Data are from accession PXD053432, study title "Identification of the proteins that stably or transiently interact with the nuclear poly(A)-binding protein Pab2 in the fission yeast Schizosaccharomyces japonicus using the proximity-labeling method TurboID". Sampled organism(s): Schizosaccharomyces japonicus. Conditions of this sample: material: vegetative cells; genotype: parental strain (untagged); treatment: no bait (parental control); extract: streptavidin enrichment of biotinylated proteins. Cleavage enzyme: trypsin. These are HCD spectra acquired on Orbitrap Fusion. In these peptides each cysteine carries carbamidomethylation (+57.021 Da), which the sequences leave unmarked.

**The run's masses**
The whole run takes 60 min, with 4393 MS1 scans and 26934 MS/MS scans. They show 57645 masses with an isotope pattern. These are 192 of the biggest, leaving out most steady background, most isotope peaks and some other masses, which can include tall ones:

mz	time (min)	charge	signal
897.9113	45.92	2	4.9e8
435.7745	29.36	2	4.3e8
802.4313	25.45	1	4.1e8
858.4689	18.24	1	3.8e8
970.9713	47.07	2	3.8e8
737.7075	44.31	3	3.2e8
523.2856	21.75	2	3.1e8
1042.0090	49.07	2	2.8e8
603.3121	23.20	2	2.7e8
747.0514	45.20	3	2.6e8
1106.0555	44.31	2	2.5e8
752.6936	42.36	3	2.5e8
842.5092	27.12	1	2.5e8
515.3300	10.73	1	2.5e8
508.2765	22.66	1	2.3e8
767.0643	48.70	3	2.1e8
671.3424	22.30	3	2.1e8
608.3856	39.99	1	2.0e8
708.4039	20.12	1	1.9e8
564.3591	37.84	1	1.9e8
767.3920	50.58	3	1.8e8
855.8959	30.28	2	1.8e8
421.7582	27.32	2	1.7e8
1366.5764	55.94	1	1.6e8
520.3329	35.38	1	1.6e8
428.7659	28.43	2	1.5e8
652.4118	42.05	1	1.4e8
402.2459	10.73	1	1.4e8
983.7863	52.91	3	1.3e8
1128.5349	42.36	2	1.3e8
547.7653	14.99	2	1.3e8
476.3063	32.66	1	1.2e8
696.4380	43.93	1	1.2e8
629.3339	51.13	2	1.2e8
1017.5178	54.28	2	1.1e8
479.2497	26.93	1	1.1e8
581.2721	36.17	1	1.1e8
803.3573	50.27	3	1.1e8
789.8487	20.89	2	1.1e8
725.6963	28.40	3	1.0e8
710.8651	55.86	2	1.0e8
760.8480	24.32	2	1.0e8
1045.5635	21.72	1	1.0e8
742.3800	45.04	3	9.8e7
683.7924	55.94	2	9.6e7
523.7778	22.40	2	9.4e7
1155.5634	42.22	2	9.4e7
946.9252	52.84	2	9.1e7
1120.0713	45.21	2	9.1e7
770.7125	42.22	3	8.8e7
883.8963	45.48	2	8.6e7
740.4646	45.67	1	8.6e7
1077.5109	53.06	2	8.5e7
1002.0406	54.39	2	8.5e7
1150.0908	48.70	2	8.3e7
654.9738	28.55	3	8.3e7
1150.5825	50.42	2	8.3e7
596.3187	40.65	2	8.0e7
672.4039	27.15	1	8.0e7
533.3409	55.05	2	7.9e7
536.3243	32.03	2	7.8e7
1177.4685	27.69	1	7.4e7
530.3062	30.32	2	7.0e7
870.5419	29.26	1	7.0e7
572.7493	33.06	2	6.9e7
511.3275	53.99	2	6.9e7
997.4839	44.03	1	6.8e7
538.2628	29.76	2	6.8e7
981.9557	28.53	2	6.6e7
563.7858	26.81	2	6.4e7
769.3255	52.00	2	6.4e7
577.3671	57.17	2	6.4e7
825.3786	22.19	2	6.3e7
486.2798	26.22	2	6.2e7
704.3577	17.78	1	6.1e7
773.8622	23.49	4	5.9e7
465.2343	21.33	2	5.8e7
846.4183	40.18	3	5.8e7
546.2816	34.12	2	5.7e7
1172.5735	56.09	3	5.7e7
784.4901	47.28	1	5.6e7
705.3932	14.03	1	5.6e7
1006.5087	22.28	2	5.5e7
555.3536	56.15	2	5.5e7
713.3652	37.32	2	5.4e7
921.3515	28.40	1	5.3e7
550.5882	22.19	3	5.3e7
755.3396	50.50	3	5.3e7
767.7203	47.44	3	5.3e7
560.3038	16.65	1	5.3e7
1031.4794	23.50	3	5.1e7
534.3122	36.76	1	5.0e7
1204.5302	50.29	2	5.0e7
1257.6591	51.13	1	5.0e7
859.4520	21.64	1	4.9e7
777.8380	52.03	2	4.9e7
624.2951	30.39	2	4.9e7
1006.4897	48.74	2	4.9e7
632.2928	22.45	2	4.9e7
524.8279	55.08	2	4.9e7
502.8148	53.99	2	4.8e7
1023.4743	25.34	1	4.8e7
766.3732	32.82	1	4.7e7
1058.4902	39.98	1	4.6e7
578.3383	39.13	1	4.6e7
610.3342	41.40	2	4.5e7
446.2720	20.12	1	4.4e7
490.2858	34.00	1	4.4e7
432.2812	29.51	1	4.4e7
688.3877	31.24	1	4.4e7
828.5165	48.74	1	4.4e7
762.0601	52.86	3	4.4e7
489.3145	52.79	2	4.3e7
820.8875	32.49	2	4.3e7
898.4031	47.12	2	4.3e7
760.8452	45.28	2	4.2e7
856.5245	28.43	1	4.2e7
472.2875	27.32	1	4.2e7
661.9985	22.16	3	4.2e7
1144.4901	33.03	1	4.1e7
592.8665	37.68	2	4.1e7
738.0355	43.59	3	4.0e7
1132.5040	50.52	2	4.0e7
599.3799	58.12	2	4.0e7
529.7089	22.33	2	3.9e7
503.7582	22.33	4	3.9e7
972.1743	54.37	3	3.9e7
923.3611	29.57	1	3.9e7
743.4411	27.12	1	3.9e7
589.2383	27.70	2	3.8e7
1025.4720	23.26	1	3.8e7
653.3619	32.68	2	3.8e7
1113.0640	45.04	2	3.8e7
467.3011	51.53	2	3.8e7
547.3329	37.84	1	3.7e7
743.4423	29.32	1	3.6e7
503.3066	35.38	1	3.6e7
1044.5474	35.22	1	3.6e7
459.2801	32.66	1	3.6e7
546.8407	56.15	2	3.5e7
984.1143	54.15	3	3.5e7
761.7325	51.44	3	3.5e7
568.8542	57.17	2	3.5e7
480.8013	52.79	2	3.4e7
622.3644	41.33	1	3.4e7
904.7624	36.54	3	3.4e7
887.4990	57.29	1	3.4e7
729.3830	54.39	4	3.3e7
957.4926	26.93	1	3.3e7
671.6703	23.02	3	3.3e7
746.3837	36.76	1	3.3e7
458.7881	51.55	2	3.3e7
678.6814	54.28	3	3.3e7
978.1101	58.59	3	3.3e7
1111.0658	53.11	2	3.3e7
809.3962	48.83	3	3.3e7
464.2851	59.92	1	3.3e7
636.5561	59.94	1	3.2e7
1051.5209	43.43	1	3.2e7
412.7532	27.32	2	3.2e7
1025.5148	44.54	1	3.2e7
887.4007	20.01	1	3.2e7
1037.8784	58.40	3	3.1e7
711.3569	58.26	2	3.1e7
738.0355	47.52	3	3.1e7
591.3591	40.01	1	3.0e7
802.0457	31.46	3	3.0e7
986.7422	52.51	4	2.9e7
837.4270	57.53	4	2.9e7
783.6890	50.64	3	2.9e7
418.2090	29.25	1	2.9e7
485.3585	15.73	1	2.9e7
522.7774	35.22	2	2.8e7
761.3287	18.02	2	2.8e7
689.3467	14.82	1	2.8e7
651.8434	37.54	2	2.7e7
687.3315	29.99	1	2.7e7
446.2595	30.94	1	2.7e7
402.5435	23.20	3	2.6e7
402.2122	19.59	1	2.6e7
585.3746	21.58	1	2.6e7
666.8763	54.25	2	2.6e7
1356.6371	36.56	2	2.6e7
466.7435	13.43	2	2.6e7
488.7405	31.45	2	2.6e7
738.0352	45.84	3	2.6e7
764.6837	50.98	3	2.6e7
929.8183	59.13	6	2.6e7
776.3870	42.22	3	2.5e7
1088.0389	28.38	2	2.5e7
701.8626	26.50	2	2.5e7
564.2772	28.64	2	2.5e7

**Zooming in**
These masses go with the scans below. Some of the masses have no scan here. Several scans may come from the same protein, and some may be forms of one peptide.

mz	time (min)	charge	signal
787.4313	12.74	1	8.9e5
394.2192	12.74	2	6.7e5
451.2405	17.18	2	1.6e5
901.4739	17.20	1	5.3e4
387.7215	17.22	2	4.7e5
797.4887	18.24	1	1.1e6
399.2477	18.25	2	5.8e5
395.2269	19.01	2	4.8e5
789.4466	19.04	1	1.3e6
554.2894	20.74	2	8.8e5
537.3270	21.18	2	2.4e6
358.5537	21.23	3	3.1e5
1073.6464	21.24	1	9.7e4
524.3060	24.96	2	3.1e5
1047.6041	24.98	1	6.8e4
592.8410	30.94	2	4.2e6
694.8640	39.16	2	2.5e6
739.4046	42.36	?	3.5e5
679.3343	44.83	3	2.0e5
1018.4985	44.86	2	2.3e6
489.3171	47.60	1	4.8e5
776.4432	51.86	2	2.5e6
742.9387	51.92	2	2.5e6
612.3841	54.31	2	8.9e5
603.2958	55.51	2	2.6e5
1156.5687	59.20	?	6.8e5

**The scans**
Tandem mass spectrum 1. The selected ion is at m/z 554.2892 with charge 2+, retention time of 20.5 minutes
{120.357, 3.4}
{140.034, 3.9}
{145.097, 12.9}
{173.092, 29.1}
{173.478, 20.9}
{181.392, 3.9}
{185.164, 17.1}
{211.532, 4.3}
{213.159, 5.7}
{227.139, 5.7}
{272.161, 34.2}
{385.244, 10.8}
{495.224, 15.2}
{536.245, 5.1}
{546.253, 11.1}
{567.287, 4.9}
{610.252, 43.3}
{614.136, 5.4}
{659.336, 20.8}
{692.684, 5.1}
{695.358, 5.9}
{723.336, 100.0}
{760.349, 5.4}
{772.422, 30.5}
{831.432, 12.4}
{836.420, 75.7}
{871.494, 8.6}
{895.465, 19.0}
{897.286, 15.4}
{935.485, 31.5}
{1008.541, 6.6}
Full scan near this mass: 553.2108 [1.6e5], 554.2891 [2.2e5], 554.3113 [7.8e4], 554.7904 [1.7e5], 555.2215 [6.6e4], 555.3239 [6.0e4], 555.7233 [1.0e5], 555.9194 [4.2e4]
Putative IDs:
* TAVIIDNM[+15.9949]SK	0.99
Protein: Elongation factor 3 (tef3, B6K119)
Ion assignments: 145.097 a_2 | 173.092 b_2 | 185.164 internal-VI-28 | 213.159 internal-VI | 272.161 b_3 | 385.244 b_4 | 495.224 y_4 | 546.253 y_5-64 | 610.252 y_5 | 659.336 y_6-64 | 723.336 y_6 | 772.422 y_7-64 | 836.420 y_7 | 871.494 y_8-64 | 935.485 y_8

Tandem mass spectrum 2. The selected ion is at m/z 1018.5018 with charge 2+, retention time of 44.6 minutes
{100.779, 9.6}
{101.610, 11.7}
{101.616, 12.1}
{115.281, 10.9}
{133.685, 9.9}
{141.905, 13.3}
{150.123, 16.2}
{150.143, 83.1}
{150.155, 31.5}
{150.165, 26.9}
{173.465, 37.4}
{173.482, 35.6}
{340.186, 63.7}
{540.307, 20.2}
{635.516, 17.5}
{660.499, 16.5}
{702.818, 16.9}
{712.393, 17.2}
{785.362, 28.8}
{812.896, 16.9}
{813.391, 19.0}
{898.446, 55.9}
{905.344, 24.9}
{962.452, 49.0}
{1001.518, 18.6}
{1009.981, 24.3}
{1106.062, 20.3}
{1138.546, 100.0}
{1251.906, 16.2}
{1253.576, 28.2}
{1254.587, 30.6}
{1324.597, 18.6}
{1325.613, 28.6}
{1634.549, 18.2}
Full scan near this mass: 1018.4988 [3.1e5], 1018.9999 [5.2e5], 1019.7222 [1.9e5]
Putative IDs:
* IPEISTAADPEVCYETLK	0.90
Protein: Elongation factor 3 (tef3, B6K119)
Ion assignments: 340.186 b_3 | 540.307 b_5 | 712.393 b_7 | 813.391 y_6 | 898.446 b_9 | 1009.981 precursor-17^2+ | 1138.546 y_9 | 1253.576 y_10 | 1254.587 y_10 13C | 1324.597 y_11

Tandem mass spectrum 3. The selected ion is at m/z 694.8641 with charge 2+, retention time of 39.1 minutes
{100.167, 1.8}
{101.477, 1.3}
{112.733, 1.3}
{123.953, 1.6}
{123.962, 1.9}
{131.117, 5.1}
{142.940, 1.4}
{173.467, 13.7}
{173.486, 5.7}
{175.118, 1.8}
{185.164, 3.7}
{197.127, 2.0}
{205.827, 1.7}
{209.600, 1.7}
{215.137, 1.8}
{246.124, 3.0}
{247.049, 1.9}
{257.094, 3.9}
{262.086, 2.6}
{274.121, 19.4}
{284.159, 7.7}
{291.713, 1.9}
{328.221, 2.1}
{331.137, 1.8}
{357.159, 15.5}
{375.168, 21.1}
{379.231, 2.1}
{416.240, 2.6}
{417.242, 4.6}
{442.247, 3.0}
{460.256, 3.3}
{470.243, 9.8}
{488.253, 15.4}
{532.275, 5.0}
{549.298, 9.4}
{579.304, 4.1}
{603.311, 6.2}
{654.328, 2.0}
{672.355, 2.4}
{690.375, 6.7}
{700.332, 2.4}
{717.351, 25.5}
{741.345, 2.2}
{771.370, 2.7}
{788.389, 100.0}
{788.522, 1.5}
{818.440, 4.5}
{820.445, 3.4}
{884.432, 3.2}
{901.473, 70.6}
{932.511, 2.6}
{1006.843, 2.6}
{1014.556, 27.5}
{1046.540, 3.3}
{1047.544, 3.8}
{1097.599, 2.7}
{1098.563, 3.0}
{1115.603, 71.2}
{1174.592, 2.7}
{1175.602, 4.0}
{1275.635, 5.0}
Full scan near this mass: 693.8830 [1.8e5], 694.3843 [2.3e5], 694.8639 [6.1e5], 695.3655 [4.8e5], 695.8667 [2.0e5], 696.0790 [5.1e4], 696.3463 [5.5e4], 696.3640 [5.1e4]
Putative IDs:
* ICTLIANADIER	0.99
Protein: Elongation factor 3 (tef3, B6K119)
Ion assignments: 175.118 y_1 | 197.127 internal-TL-18 | 215.137 internal-TL | 246.124 a_2 | 262.086 internal-CT | 274.121 b_2 | 328.221 internal-TLI | 357.159 b_3-18 | 375.168 b_3 | 417.242 y_3 | 460.256 a_4 | 470.243 b_4-18 | 488.253 b_4 | 532.275 y_4 | 549.298 y_10-18^2+ | 603.311 y_5 | 700.332 y_6-17 | 717.351 y_6 | 788.389 y_7 | 901.473 y_8 | 1014.556 y_9 | 1097.599 y_10-18 | 1115.603 y_10 | 1275.635 y_11

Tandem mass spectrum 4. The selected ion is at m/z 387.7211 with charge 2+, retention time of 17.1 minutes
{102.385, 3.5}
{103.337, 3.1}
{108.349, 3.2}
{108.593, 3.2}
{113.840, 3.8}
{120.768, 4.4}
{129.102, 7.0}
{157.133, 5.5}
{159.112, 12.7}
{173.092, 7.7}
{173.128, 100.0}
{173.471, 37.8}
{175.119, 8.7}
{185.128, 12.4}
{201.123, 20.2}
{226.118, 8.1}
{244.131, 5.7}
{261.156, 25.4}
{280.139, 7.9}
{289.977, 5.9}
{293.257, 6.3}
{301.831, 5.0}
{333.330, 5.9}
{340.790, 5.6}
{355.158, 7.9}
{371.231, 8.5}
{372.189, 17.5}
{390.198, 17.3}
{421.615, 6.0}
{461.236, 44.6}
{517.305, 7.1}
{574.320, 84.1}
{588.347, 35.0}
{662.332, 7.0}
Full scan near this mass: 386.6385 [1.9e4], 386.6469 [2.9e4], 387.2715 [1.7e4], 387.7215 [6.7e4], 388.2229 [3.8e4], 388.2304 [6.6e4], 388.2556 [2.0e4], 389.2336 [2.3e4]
Putative IDs:
* SILAENK	0.80
Protein: Elongation factor 3 (tef3, B6K119), if the peptide is right
Ion assignments: 129.102 y_1-18 | 157.133 internal-LA-28 | 173.128 a_2 | 185.128 internal-LA | 201.123 b_2 | 244.131 y_2-17 | 261.156 y_2 | 372.189 y_3-18 | 390.198 y_3 | 461.236 y_4 | 574.320 y_5

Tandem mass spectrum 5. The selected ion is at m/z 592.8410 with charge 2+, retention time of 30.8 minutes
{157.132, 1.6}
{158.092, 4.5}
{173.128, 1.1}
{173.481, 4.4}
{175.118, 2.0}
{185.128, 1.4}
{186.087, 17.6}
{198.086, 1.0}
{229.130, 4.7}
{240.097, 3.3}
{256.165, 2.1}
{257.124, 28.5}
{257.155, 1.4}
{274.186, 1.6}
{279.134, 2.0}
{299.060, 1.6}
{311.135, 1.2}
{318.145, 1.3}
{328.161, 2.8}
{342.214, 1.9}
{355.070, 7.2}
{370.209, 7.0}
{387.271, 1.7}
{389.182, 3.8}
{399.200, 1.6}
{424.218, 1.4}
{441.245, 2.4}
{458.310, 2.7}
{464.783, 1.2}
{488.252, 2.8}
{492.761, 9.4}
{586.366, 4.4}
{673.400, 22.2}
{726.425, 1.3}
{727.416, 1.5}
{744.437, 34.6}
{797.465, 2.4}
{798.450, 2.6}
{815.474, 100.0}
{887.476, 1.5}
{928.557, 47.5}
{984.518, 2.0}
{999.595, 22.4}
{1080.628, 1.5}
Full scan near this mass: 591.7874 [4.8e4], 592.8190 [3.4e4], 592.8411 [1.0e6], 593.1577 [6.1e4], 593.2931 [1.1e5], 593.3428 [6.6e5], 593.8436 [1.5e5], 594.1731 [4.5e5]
Putative IDs:
* NAAIAASQAIVR	0.99
Protein: Elongation factor 3 (tef3, B6K119)
Ion assignments: 157.132 internal-AI-28 | 158.092 a_2 | 175.118 y_1 | 185.128 internal-AI | 186.087 b_2 | 229.130 a_3 | 240.097 b_3-17 | 256.165 internal-AAI | 257.124 b_3 | 274.186 y_2 | 342.214 a_4 | 370.209 b_4 | 387.271 y_3 | 424.218 b_5-17 | 441.245 b_5 | 458.310 y_4 | 464.783 y_9^2+ | 586.366 y_5 | 673.400 y_6 | 726.425 y_7-18 | 727.416 y_7-17 | 744.437 y_7 | 797.465 y_8-18 | 798.450 y_8-17 | 815.474 y_8 | 928.557 y_9 | 999.595 y_10

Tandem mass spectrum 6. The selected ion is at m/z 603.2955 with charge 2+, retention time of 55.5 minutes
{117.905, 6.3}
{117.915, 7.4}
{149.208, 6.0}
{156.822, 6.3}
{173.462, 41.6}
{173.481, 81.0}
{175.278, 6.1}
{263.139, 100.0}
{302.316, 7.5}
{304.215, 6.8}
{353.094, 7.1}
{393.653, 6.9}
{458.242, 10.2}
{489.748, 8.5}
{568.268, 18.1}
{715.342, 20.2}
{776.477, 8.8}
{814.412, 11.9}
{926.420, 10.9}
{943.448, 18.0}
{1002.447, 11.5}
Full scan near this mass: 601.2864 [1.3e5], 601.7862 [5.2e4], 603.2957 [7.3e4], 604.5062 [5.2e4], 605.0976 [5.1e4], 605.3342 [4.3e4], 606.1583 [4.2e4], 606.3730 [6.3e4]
Putative IDs:
* FPNVAADVEPF	0.90
Protein: Elongation factor 3 (tef3, B6K119)
Ion assignments: 263.139 y_2 | 458.242 b_4 | 715.342 b_7 | 814.412 b_8 | 926.420 b_9-17 | 943.448 b_9

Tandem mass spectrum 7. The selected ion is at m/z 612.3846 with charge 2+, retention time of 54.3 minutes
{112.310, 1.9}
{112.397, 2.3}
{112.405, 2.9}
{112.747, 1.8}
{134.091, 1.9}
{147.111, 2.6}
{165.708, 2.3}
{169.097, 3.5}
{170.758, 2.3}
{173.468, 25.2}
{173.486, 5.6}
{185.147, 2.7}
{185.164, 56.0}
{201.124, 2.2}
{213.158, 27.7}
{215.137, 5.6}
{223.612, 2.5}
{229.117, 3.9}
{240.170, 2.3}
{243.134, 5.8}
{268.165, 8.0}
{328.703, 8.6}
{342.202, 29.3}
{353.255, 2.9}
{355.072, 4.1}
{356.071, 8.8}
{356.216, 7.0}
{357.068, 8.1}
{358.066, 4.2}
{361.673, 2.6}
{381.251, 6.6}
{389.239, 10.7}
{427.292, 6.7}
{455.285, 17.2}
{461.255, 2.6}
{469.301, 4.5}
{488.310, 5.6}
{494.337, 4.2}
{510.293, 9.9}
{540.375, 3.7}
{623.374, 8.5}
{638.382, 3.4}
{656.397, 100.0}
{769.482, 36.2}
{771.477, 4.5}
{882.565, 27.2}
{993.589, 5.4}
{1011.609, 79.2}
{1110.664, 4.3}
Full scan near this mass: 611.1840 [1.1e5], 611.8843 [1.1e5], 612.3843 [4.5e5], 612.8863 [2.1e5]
Putative IDs:
* LVELLPAVLEK	0.99
Protein: Elongation factor 3 (tef3, B6K119)
Ion assignments: 147.111 y_1 | 169.097 internal-PA | 185.164 a_2 | 201.124 internal-VE-28 | 213.158 b_2 | 215.137 internal-EL-28 | 229.117 internal-VE | 243.134 internal-EL | 268.165 internal-PAV | 328.703 y_6^2+ | 342.202 b_3 | 356.216 internal-ELL | 381.251 internal-LPAV | 389.239 y_3 | 427.292 a_4 | 455.285 b_4 | 488.310 y_4 | 510.293 internal-PAVLE | 638.382 y_6-18 | 656.397 y_6 | 769.482 y_7 | 882.565 y_8 | 993.589 y_9-18 | 1011.609 y_9

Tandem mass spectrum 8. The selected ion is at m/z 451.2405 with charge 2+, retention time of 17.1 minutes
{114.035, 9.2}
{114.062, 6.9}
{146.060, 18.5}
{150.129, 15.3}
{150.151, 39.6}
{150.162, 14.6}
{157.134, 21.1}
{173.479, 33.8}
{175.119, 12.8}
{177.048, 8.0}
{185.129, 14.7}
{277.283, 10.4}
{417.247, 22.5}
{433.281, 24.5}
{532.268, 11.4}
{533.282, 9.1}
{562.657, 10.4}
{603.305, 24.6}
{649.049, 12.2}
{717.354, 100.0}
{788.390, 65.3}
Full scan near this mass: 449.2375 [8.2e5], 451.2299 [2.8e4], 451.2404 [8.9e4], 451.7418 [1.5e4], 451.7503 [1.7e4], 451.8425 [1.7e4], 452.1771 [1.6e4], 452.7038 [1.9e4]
Relative to scan 3, this peptide measures about 487.25 Da lighter. Shared peaks include scan 3's y_1, y_3, y_4, y_5, y_6 and y_7.
Putative IDs:
* IANADIER	0.99
Protein: Elongation factor 3 (tef3, B6K119)
Ion assignments: 157.134 a_2 | 175.119 y_1 | 185.129 b_2 | 417.247 y_3 | 532.268 y_4 | 603.305 y_5 | 717.354 y_6 | 788.390 y_7

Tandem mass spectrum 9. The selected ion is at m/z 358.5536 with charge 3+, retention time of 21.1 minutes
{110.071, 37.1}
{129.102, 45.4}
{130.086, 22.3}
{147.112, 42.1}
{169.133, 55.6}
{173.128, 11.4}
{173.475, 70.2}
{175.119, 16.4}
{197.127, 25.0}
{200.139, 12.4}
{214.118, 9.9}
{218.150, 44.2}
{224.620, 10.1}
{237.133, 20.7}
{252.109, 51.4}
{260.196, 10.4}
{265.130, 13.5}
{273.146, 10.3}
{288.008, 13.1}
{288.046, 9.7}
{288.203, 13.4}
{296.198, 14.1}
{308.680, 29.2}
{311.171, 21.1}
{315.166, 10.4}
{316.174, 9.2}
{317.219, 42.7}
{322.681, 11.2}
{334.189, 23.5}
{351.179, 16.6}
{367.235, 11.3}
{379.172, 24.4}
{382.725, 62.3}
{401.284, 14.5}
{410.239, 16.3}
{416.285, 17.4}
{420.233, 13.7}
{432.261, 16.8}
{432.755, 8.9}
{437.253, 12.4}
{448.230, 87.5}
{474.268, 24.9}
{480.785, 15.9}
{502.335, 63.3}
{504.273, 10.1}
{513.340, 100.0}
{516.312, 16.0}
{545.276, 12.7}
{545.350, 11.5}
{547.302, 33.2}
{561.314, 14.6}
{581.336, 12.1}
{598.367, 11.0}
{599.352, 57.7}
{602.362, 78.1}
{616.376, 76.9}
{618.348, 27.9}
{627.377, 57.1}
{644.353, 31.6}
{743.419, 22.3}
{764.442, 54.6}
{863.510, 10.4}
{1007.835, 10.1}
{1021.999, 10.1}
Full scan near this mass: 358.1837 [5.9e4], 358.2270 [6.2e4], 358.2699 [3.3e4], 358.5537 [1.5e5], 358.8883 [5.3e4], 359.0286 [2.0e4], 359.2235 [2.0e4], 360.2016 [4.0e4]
Putative IDs:
* IPVHNPVVAK	0.99
Protein: Elongation factor 3 (tef3, B6K119)
Ion assignments: 110.071 H immonium | 129.102 y_1-18 | 130.086 y_1-17 | 147.112 y_1 | 200.139 y_2-18 | 218.150 y_2 | 296.198 internal-PVV | 311.171 internal-NPV | 317.219 y_3 | 334.189 internal-PVH | 351.179 internal-VHN | 367.235 internal-PVVA | 382.725 y_7^2+ | 410.239 internal-NPVV | 416.285 y_4 | 432.261 y_8^2+ | 448.230 internal-PVHN | 480.785 y_9^2+ | 513.340 y_5 | 561.314 b_5 | 627.377 y_6 | 644.353 internal-PVHNPV | 764.442 y_7 | 863.510 y_8

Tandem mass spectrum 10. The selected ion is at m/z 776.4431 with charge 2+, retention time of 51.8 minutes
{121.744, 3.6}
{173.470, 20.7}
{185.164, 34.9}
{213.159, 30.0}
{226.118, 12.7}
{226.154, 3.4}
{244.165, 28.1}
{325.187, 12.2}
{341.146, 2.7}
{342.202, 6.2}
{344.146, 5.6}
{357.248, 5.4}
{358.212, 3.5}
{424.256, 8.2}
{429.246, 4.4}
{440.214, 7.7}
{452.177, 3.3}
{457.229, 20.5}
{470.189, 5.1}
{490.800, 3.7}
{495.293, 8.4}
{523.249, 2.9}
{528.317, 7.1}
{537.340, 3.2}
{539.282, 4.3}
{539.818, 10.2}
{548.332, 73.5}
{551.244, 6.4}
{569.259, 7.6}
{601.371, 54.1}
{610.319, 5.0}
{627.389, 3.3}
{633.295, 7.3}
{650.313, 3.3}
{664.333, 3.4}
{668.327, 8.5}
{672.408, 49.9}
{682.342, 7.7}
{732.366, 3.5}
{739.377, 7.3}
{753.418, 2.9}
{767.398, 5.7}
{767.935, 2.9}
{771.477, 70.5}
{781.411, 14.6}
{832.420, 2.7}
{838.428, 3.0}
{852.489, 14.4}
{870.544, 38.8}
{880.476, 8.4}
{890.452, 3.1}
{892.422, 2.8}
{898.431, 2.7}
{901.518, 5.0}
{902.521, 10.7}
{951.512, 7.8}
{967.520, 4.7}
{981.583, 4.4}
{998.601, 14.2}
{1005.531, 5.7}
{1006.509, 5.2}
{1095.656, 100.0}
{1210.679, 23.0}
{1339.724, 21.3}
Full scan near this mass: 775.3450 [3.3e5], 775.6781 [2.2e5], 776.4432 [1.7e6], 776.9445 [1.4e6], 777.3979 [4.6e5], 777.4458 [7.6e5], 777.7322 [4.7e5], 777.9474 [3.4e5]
Putative IDs:
* LVEDPQVVAPFLPK	0.99
Protein: Elongation factor 3 (tef3, B6K119)
Ion assignments: 185.164 a_2 | 213.159 b_2 | 226.118 internal-PQ | 226.154 y_2-18 | 244.165 y_2 | 325.187 internal-PQV | 341.146 internal-DPQ | 342.202 b_3 | 344.146 internal-VED | 357.248 y_3 | 358.212 internal-PFL | 424.256 internal-PQVV | 429.246 internal-APFL | 440.214 internal-DPQV | 457.229 b_4 | 470.189 internal-EDPQ | 495.293 internal-PQVVA | 539.818 y_10-17^2+ | 548.332 y_10^2+ | 601.371 y_5 | 664.333 b_6-18 | 672.408 y_6 | 682.342 b_6 | 753.418 a_7 | 767.935 precursor-17^2+ | 771.477 y_7 | 781.411 b_7 | 870.544 y_8 | 880.476 b_8 | 951.512 b_9 | 981.583 y_9-17 | 998.601 y_9 | 1095.656 y_10 | 1210.679 y_11 | 1339.724 y_12

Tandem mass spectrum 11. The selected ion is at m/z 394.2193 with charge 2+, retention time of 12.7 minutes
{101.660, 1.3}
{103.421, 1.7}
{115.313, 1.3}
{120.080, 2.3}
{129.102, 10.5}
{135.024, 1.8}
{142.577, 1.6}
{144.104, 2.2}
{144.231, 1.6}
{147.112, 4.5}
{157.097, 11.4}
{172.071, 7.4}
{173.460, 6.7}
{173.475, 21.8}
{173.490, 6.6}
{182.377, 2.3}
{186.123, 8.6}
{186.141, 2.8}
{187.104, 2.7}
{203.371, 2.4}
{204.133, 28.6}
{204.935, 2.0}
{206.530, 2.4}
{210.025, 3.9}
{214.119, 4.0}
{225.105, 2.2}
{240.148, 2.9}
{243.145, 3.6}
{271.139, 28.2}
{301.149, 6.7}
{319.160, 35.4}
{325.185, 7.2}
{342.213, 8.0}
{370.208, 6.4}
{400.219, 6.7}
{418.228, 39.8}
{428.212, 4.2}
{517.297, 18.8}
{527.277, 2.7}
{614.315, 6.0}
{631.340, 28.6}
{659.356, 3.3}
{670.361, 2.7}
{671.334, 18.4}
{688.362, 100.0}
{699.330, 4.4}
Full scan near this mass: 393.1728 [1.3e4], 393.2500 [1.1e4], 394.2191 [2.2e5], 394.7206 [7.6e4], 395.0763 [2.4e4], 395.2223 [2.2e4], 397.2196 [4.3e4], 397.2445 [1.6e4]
Putative IDs:
* VGNVVDGK	0.99
Protein: Elongation factor 3 (tef3, B6K119)
Ion assignments: 129.102 a_2 | 147.112 y_1 | 157.097 b_2 | 172.071 internal-GN | 186.123 y_2-18 | 187.104 y_2-17 | 204.133 y_2 | 214.119 internal-NV | 243.145 a_3 | 271.139 b_3 | 301.149 y_3-18 | 319.160 y_3 | 342.213 a_4 | 370.208 b_4 | 400.219 y_4-18 | 418.228 y_4 | 428.212 internal-NVVD | 517.297 y_5 | 614.315 y_6-17 | 631.340 y_6 | 671.334 y_7-17 | 688.362 y_7

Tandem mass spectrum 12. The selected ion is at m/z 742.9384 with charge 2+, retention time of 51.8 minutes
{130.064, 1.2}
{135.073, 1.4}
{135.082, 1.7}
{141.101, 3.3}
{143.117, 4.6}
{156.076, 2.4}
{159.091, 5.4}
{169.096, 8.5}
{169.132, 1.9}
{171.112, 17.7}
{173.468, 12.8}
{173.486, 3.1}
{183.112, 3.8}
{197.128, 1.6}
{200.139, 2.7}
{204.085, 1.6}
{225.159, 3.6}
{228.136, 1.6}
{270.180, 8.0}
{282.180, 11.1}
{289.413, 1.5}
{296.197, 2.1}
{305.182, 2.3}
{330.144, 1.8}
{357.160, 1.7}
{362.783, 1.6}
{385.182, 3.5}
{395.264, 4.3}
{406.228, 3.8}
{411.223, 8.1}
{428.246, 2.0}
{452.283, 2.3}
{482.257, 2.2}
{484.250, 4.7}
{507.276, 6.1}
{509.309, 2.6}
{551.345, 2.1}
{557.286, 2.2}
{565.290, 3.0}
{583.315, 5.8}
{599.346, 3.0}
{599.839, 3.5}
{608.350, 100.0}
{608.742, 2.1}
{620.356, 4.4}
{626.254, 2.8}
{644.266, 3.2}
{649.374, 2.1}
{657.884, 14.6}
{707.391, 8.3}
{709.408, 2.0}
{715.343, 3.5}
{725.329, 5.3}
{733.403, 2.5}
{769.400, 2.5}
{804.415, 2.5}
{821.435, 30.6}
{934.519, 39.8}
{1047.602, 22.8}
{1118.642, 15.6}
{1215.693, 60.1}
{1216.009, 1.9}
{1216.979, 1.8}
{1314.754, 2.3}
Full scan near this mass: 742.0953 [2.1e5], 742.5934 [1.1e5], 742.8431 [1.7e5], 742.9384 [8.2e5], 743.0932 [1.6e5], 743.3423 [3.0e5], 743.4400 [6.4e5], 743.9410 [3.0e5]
Putative IDs:
* AVVPAILNSITTTGK	0.99
Protein: Elongation factor 3 (tef3, B6K119)
Ion assignments: 141.101 internal-PA-28 | 143.117 a_2 | 169.096 internal-PA | 169.132 internal-VP-28 | 171.112 b_2 | 197.128 internal-VP | 200.139 internal-LN-28 | 228.136 internal-LN | 270.180 b_3 | 282.180 internal-PAI | 296.197 internal-VVP | 305.182 y_3 | 395.264 internal-PAIL | 406.228 y_4 | 411.223 y_8^2+ | 507.276 y_5 | 509.309 internal-PAILN | 599.346 y_12-18^2+ | 599.839 y_12-17^2+ | 608.350 y_12^2+ | 620.356 y_6 | 649.374 y_13-17^2+ | 657.884 y_13^2+ | 707.391 y_7 | 804.415 y_8-17 | 821.435 y_8 | 934.519 y_9 | 1047.602 y_10 | 1118.642 y_11 | 1215.693 y_12 | 1314.754 y_13

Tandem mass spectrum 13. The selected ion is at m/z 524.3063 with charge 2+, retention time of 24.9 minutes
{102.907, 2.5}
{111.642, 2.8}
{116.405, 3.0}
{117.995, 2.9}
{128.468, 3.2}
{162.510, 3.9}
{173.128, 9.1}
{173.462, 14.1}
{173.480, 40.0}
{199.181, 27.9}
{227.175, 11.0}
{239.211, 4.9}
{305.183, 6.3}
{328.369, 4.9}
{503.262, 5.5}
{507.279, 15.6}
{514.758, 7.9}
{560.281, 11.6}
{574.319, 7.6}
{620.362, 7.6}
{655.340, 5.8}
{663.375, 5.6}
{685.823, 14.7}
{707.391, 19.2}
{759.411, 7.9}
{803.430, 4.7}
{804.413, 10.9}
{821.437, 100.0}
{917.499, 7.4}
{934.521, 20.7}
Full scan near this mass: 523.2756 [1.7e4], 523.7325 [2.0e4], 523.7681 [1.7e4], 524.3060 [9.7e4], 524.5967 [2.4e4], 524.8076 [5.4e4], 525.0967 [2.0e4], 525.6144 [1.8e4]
Compared with scan 12, this peptide measures about 437.26 Da lighter. Recurring here: scan 12's y_3, y_5, y_6, y_7, y_8 and y_9.
Putative IDs:
* ILNSITTTGK	0.99
Protein: Elongation factor 3 (tef3, B6K119)
Ion assignments: 199.181 a_2 | 227.175 b_2 | 305.183 y_3 | 507.279 y_5 | 620.362 y_6 | 707.391 y_7 | 803.430 y_8-18 | 804.413 y_8-17 | 821.437 y_8 | 917.499 y_9-17 | 934.521 y_9

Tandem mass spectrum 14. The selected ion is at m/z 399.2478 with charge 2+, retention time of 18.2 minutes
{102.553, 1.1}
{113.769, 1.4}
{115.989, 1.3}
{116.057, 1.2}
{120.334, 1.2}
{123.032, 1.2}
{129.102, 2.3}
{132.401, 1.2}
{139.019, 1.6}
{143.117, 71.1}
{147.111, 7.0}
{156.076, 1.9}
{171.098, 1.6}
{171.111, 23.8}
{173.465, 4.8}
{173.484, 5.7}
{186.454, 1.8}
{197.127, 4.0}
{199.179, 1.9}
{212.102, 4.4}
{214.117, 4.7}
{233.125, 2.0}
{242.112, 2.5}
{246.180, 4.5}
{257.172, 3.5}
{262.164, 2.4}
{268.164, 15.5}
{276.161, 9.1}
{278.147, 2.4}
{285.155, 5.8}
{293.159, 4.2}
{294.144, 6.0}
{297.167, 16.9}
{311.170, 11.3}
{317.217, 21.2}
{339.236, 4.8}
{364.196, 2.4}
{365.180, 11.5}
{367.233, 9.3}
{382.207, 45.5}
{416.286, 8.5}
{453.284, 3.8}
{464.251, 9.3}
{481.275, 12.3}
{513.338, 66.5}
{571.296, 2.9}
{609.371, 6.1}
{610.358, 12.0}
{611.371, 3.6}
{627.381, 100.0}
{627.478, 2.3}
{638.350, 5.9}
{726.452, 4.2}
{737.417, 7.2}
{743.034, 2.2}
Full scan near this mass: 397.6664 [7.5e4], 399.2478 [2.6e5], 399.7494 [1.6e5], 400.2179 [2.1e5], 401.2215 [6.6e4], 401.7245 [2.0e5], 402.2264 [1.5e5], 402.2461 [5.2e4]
Putative IDs:
* AVNPVAVK	0.99
Protein: Elongation factor 3 (tef3, B6K119)
Ion assignments: 129.102 y_1-18 | 143.117 a_2 | 147.111 y_1 | 171.111 b_2 | 197.127 internal-PV | 212.102 internal-NP | 214.117 internal-VN | 246.180 y_2 | 257.172 y_5^2+ | 268.164 internal-PVA | 285.155 b_3 | 311.170 internal-VNP | 317.217 y_3 | 364.196 b_4-18 | 365.180 b_4-17 | 367.233 internal-PVAV | 382.207 b_4 | 416.286 y_4 | 453.284 a_5 | 464.251 b_5-17 | 481.275 b_5 | 513.338 y_5 | 610.358 y_6-17 | 627.381 y_6 | 726.452 y_7

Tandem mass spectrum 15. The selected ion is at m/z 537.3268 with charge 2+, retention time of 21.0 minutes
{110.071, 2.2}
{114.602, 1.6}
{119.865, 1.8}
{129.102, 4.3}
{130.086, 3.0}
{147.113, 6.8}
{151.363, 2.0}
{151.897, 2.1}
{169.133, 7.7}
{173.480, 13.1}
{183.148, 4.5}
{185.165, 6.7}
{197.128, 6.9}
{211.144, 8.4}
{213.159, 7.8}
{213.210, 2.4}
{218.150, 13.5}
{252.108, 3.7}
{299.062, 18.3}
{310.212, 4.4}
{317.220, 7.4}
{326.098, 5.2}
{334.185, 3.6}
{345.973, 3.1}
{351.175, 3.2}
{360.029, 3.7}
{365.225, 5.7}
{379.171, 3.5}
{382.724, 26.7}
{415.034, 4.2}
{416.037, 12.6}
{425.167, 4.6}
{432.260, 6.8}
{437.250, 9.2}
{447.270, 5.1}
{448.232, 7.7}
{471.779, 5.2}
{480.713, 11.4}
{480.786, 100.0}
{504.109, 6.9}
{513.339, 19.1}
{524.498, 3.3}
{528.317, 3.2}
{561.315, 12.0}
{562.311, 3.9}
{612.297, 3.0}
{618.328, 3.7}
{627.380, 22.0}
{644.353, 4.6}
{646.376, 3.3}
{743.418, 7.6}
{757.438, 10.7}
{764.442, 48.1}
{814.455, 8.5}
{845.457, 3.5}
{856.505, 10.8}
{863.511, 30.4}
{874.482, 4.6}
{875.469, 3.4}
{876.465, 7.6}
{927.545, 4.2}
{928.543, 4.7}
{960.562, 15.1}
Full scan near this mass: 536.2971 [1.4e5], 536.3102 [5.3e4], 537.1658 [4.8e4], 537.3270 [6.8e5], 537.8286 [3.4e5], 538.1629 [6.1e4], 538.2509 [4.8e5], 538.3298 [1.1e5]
Same neutral mass as scan 9, at another charge and at about the same time. Recurring here: that scan's y_3, y_5, y_6, y_7, y_7^2+, y_8, y_8^2+ and y_9^2+.
Putative IDs:
* IPVHNPVVAK	0.99
Protein: Elongation factor 3 (tef3, B6K119)
Ion assignments: 110.071 H immonium | 129.102 y_1-18 | 130.086 y_1-17 | 147.113 y_1 | 169.133 internal-PV-28 | 183.148 a_2 | 197.128 internal-PV | 211.144 b_2 | 218.150 y_2 | 252.108 internal-HN | 310.212 b_3 | 317.220 y_3 | 334.185 internal-PVH | 351.175 internal-VHN | 382.724 y_7^2+ | 432.260 y_8^2+ | 447.270 b_4 | 448.232 internal-PVHN | 480.786 y_9^2+ | 513.339 y_5 | 528.317 precursor-18^2+ | 561.315 b_5 | 627.380 y_6 | 644.353 internal-PVHNPV | 757.438 b_7 | 764.442 y_7 | 856.505 b_8 | 863.511 y_8 | 927.545 b_9 | 928.543 b_9 13C | 960.562 y_9

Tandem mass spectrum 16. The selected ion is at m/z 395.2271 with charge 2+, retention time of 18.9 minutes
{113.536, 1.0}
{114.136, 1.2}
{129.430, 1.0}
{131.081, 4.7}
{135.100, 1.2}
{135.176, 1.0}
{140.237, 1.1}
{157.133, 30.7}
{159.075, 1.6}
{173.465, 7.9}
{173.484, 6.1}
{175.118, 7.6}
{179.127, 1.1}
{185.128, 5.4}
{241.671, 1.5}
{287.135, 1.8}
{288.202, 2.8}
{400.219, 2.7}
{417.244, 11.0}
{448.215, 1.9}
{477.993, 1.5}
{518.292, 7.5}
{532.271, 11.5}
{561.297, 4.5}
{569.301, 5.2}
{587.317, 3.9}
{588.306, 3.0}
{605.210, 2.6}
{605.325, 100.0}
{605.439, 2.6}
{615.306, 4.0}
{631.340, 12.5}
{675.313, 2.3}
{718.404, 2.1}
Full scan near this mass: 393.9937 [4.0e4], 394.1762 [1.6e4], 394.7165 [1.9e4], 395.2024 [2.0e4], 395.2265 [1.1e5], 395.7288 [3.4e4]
Putative IDs:
* AISTLER	0.99
Protein: Elongation factor 3 (tef3, B6K119)
Ion assignments: 157.133 a_2 | 175.118 y_1 | 185.128 b_2 | 287.135 y_2-17 | 400.219 y_3-17 | 417.244 y_3 | 518.292 y_4 | 587.317 y_5-18 | 605.325 y_5 | 718.404 y_6

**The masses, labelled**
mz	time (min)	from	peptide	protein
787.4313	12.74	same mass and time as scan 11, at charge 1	VGNVVDGK	tef3
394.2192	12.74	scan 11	VGNVVDGK	tef3
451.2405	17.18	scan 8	IANADIER	tef3
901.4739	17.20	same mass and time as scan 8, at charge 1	IANADIER	tef3
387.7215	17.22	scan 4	SILAENK (uncertain)	tef3, if the peptide is right
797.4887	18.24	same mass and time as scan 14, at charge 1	AVNPVAVK	tef3
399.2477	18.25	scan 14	AVNPVAVK	tef3
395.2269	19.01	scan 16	AISTLER	tef3
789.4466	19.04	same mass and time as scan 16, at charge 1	AISTLER	tef3
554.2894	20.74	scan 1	TAVIIDNM[+15.9949]SK	tef3
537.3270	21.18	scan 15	IPVHNPVVAK	tef3
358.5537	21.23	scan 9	IPVHNPVVAK	tef3
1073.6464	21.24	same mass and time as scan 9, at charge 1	IPVHNPVVAK	tef3
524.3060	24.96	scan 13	ILNSITTTGK	tef3
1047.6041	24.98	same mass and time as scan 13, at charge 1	ILNSITTTGK	tef3
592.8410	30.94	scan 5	NAAIAASQAIVR	tef3
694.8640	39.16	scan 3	ICTLIANADIER	tef3
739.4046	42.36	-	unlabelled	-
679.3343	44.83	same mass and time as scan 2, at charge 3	IPEISTAADPEVCYETLK	tef3
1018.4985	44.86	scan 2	IPEISTAADPEVCYETLK	tef3
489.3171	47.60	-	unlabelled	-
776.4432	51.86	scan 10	LVEDPQVVAPFLPK	tef3
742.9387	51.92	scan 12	AVVPAILNSITTTGK	tef3
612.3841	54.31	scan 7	LVELLPAVLEK	tef3
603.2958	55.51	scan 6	FPNVAADVEPF	tef3
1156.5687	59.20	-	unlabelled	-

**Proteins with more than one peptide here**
- Scans 1, 2, 3, 5, 6, 7, 8, 9, 10, 11, 12, 13, 14, 15 and 16: 14 peptides of Elongation factor 3 (tef3, B6K119). These scans cover residues 83-104, 114-148, 203-214, 272-295, 319-351 and 359-368 of its 1048 residues. Scan 4 may belong here too.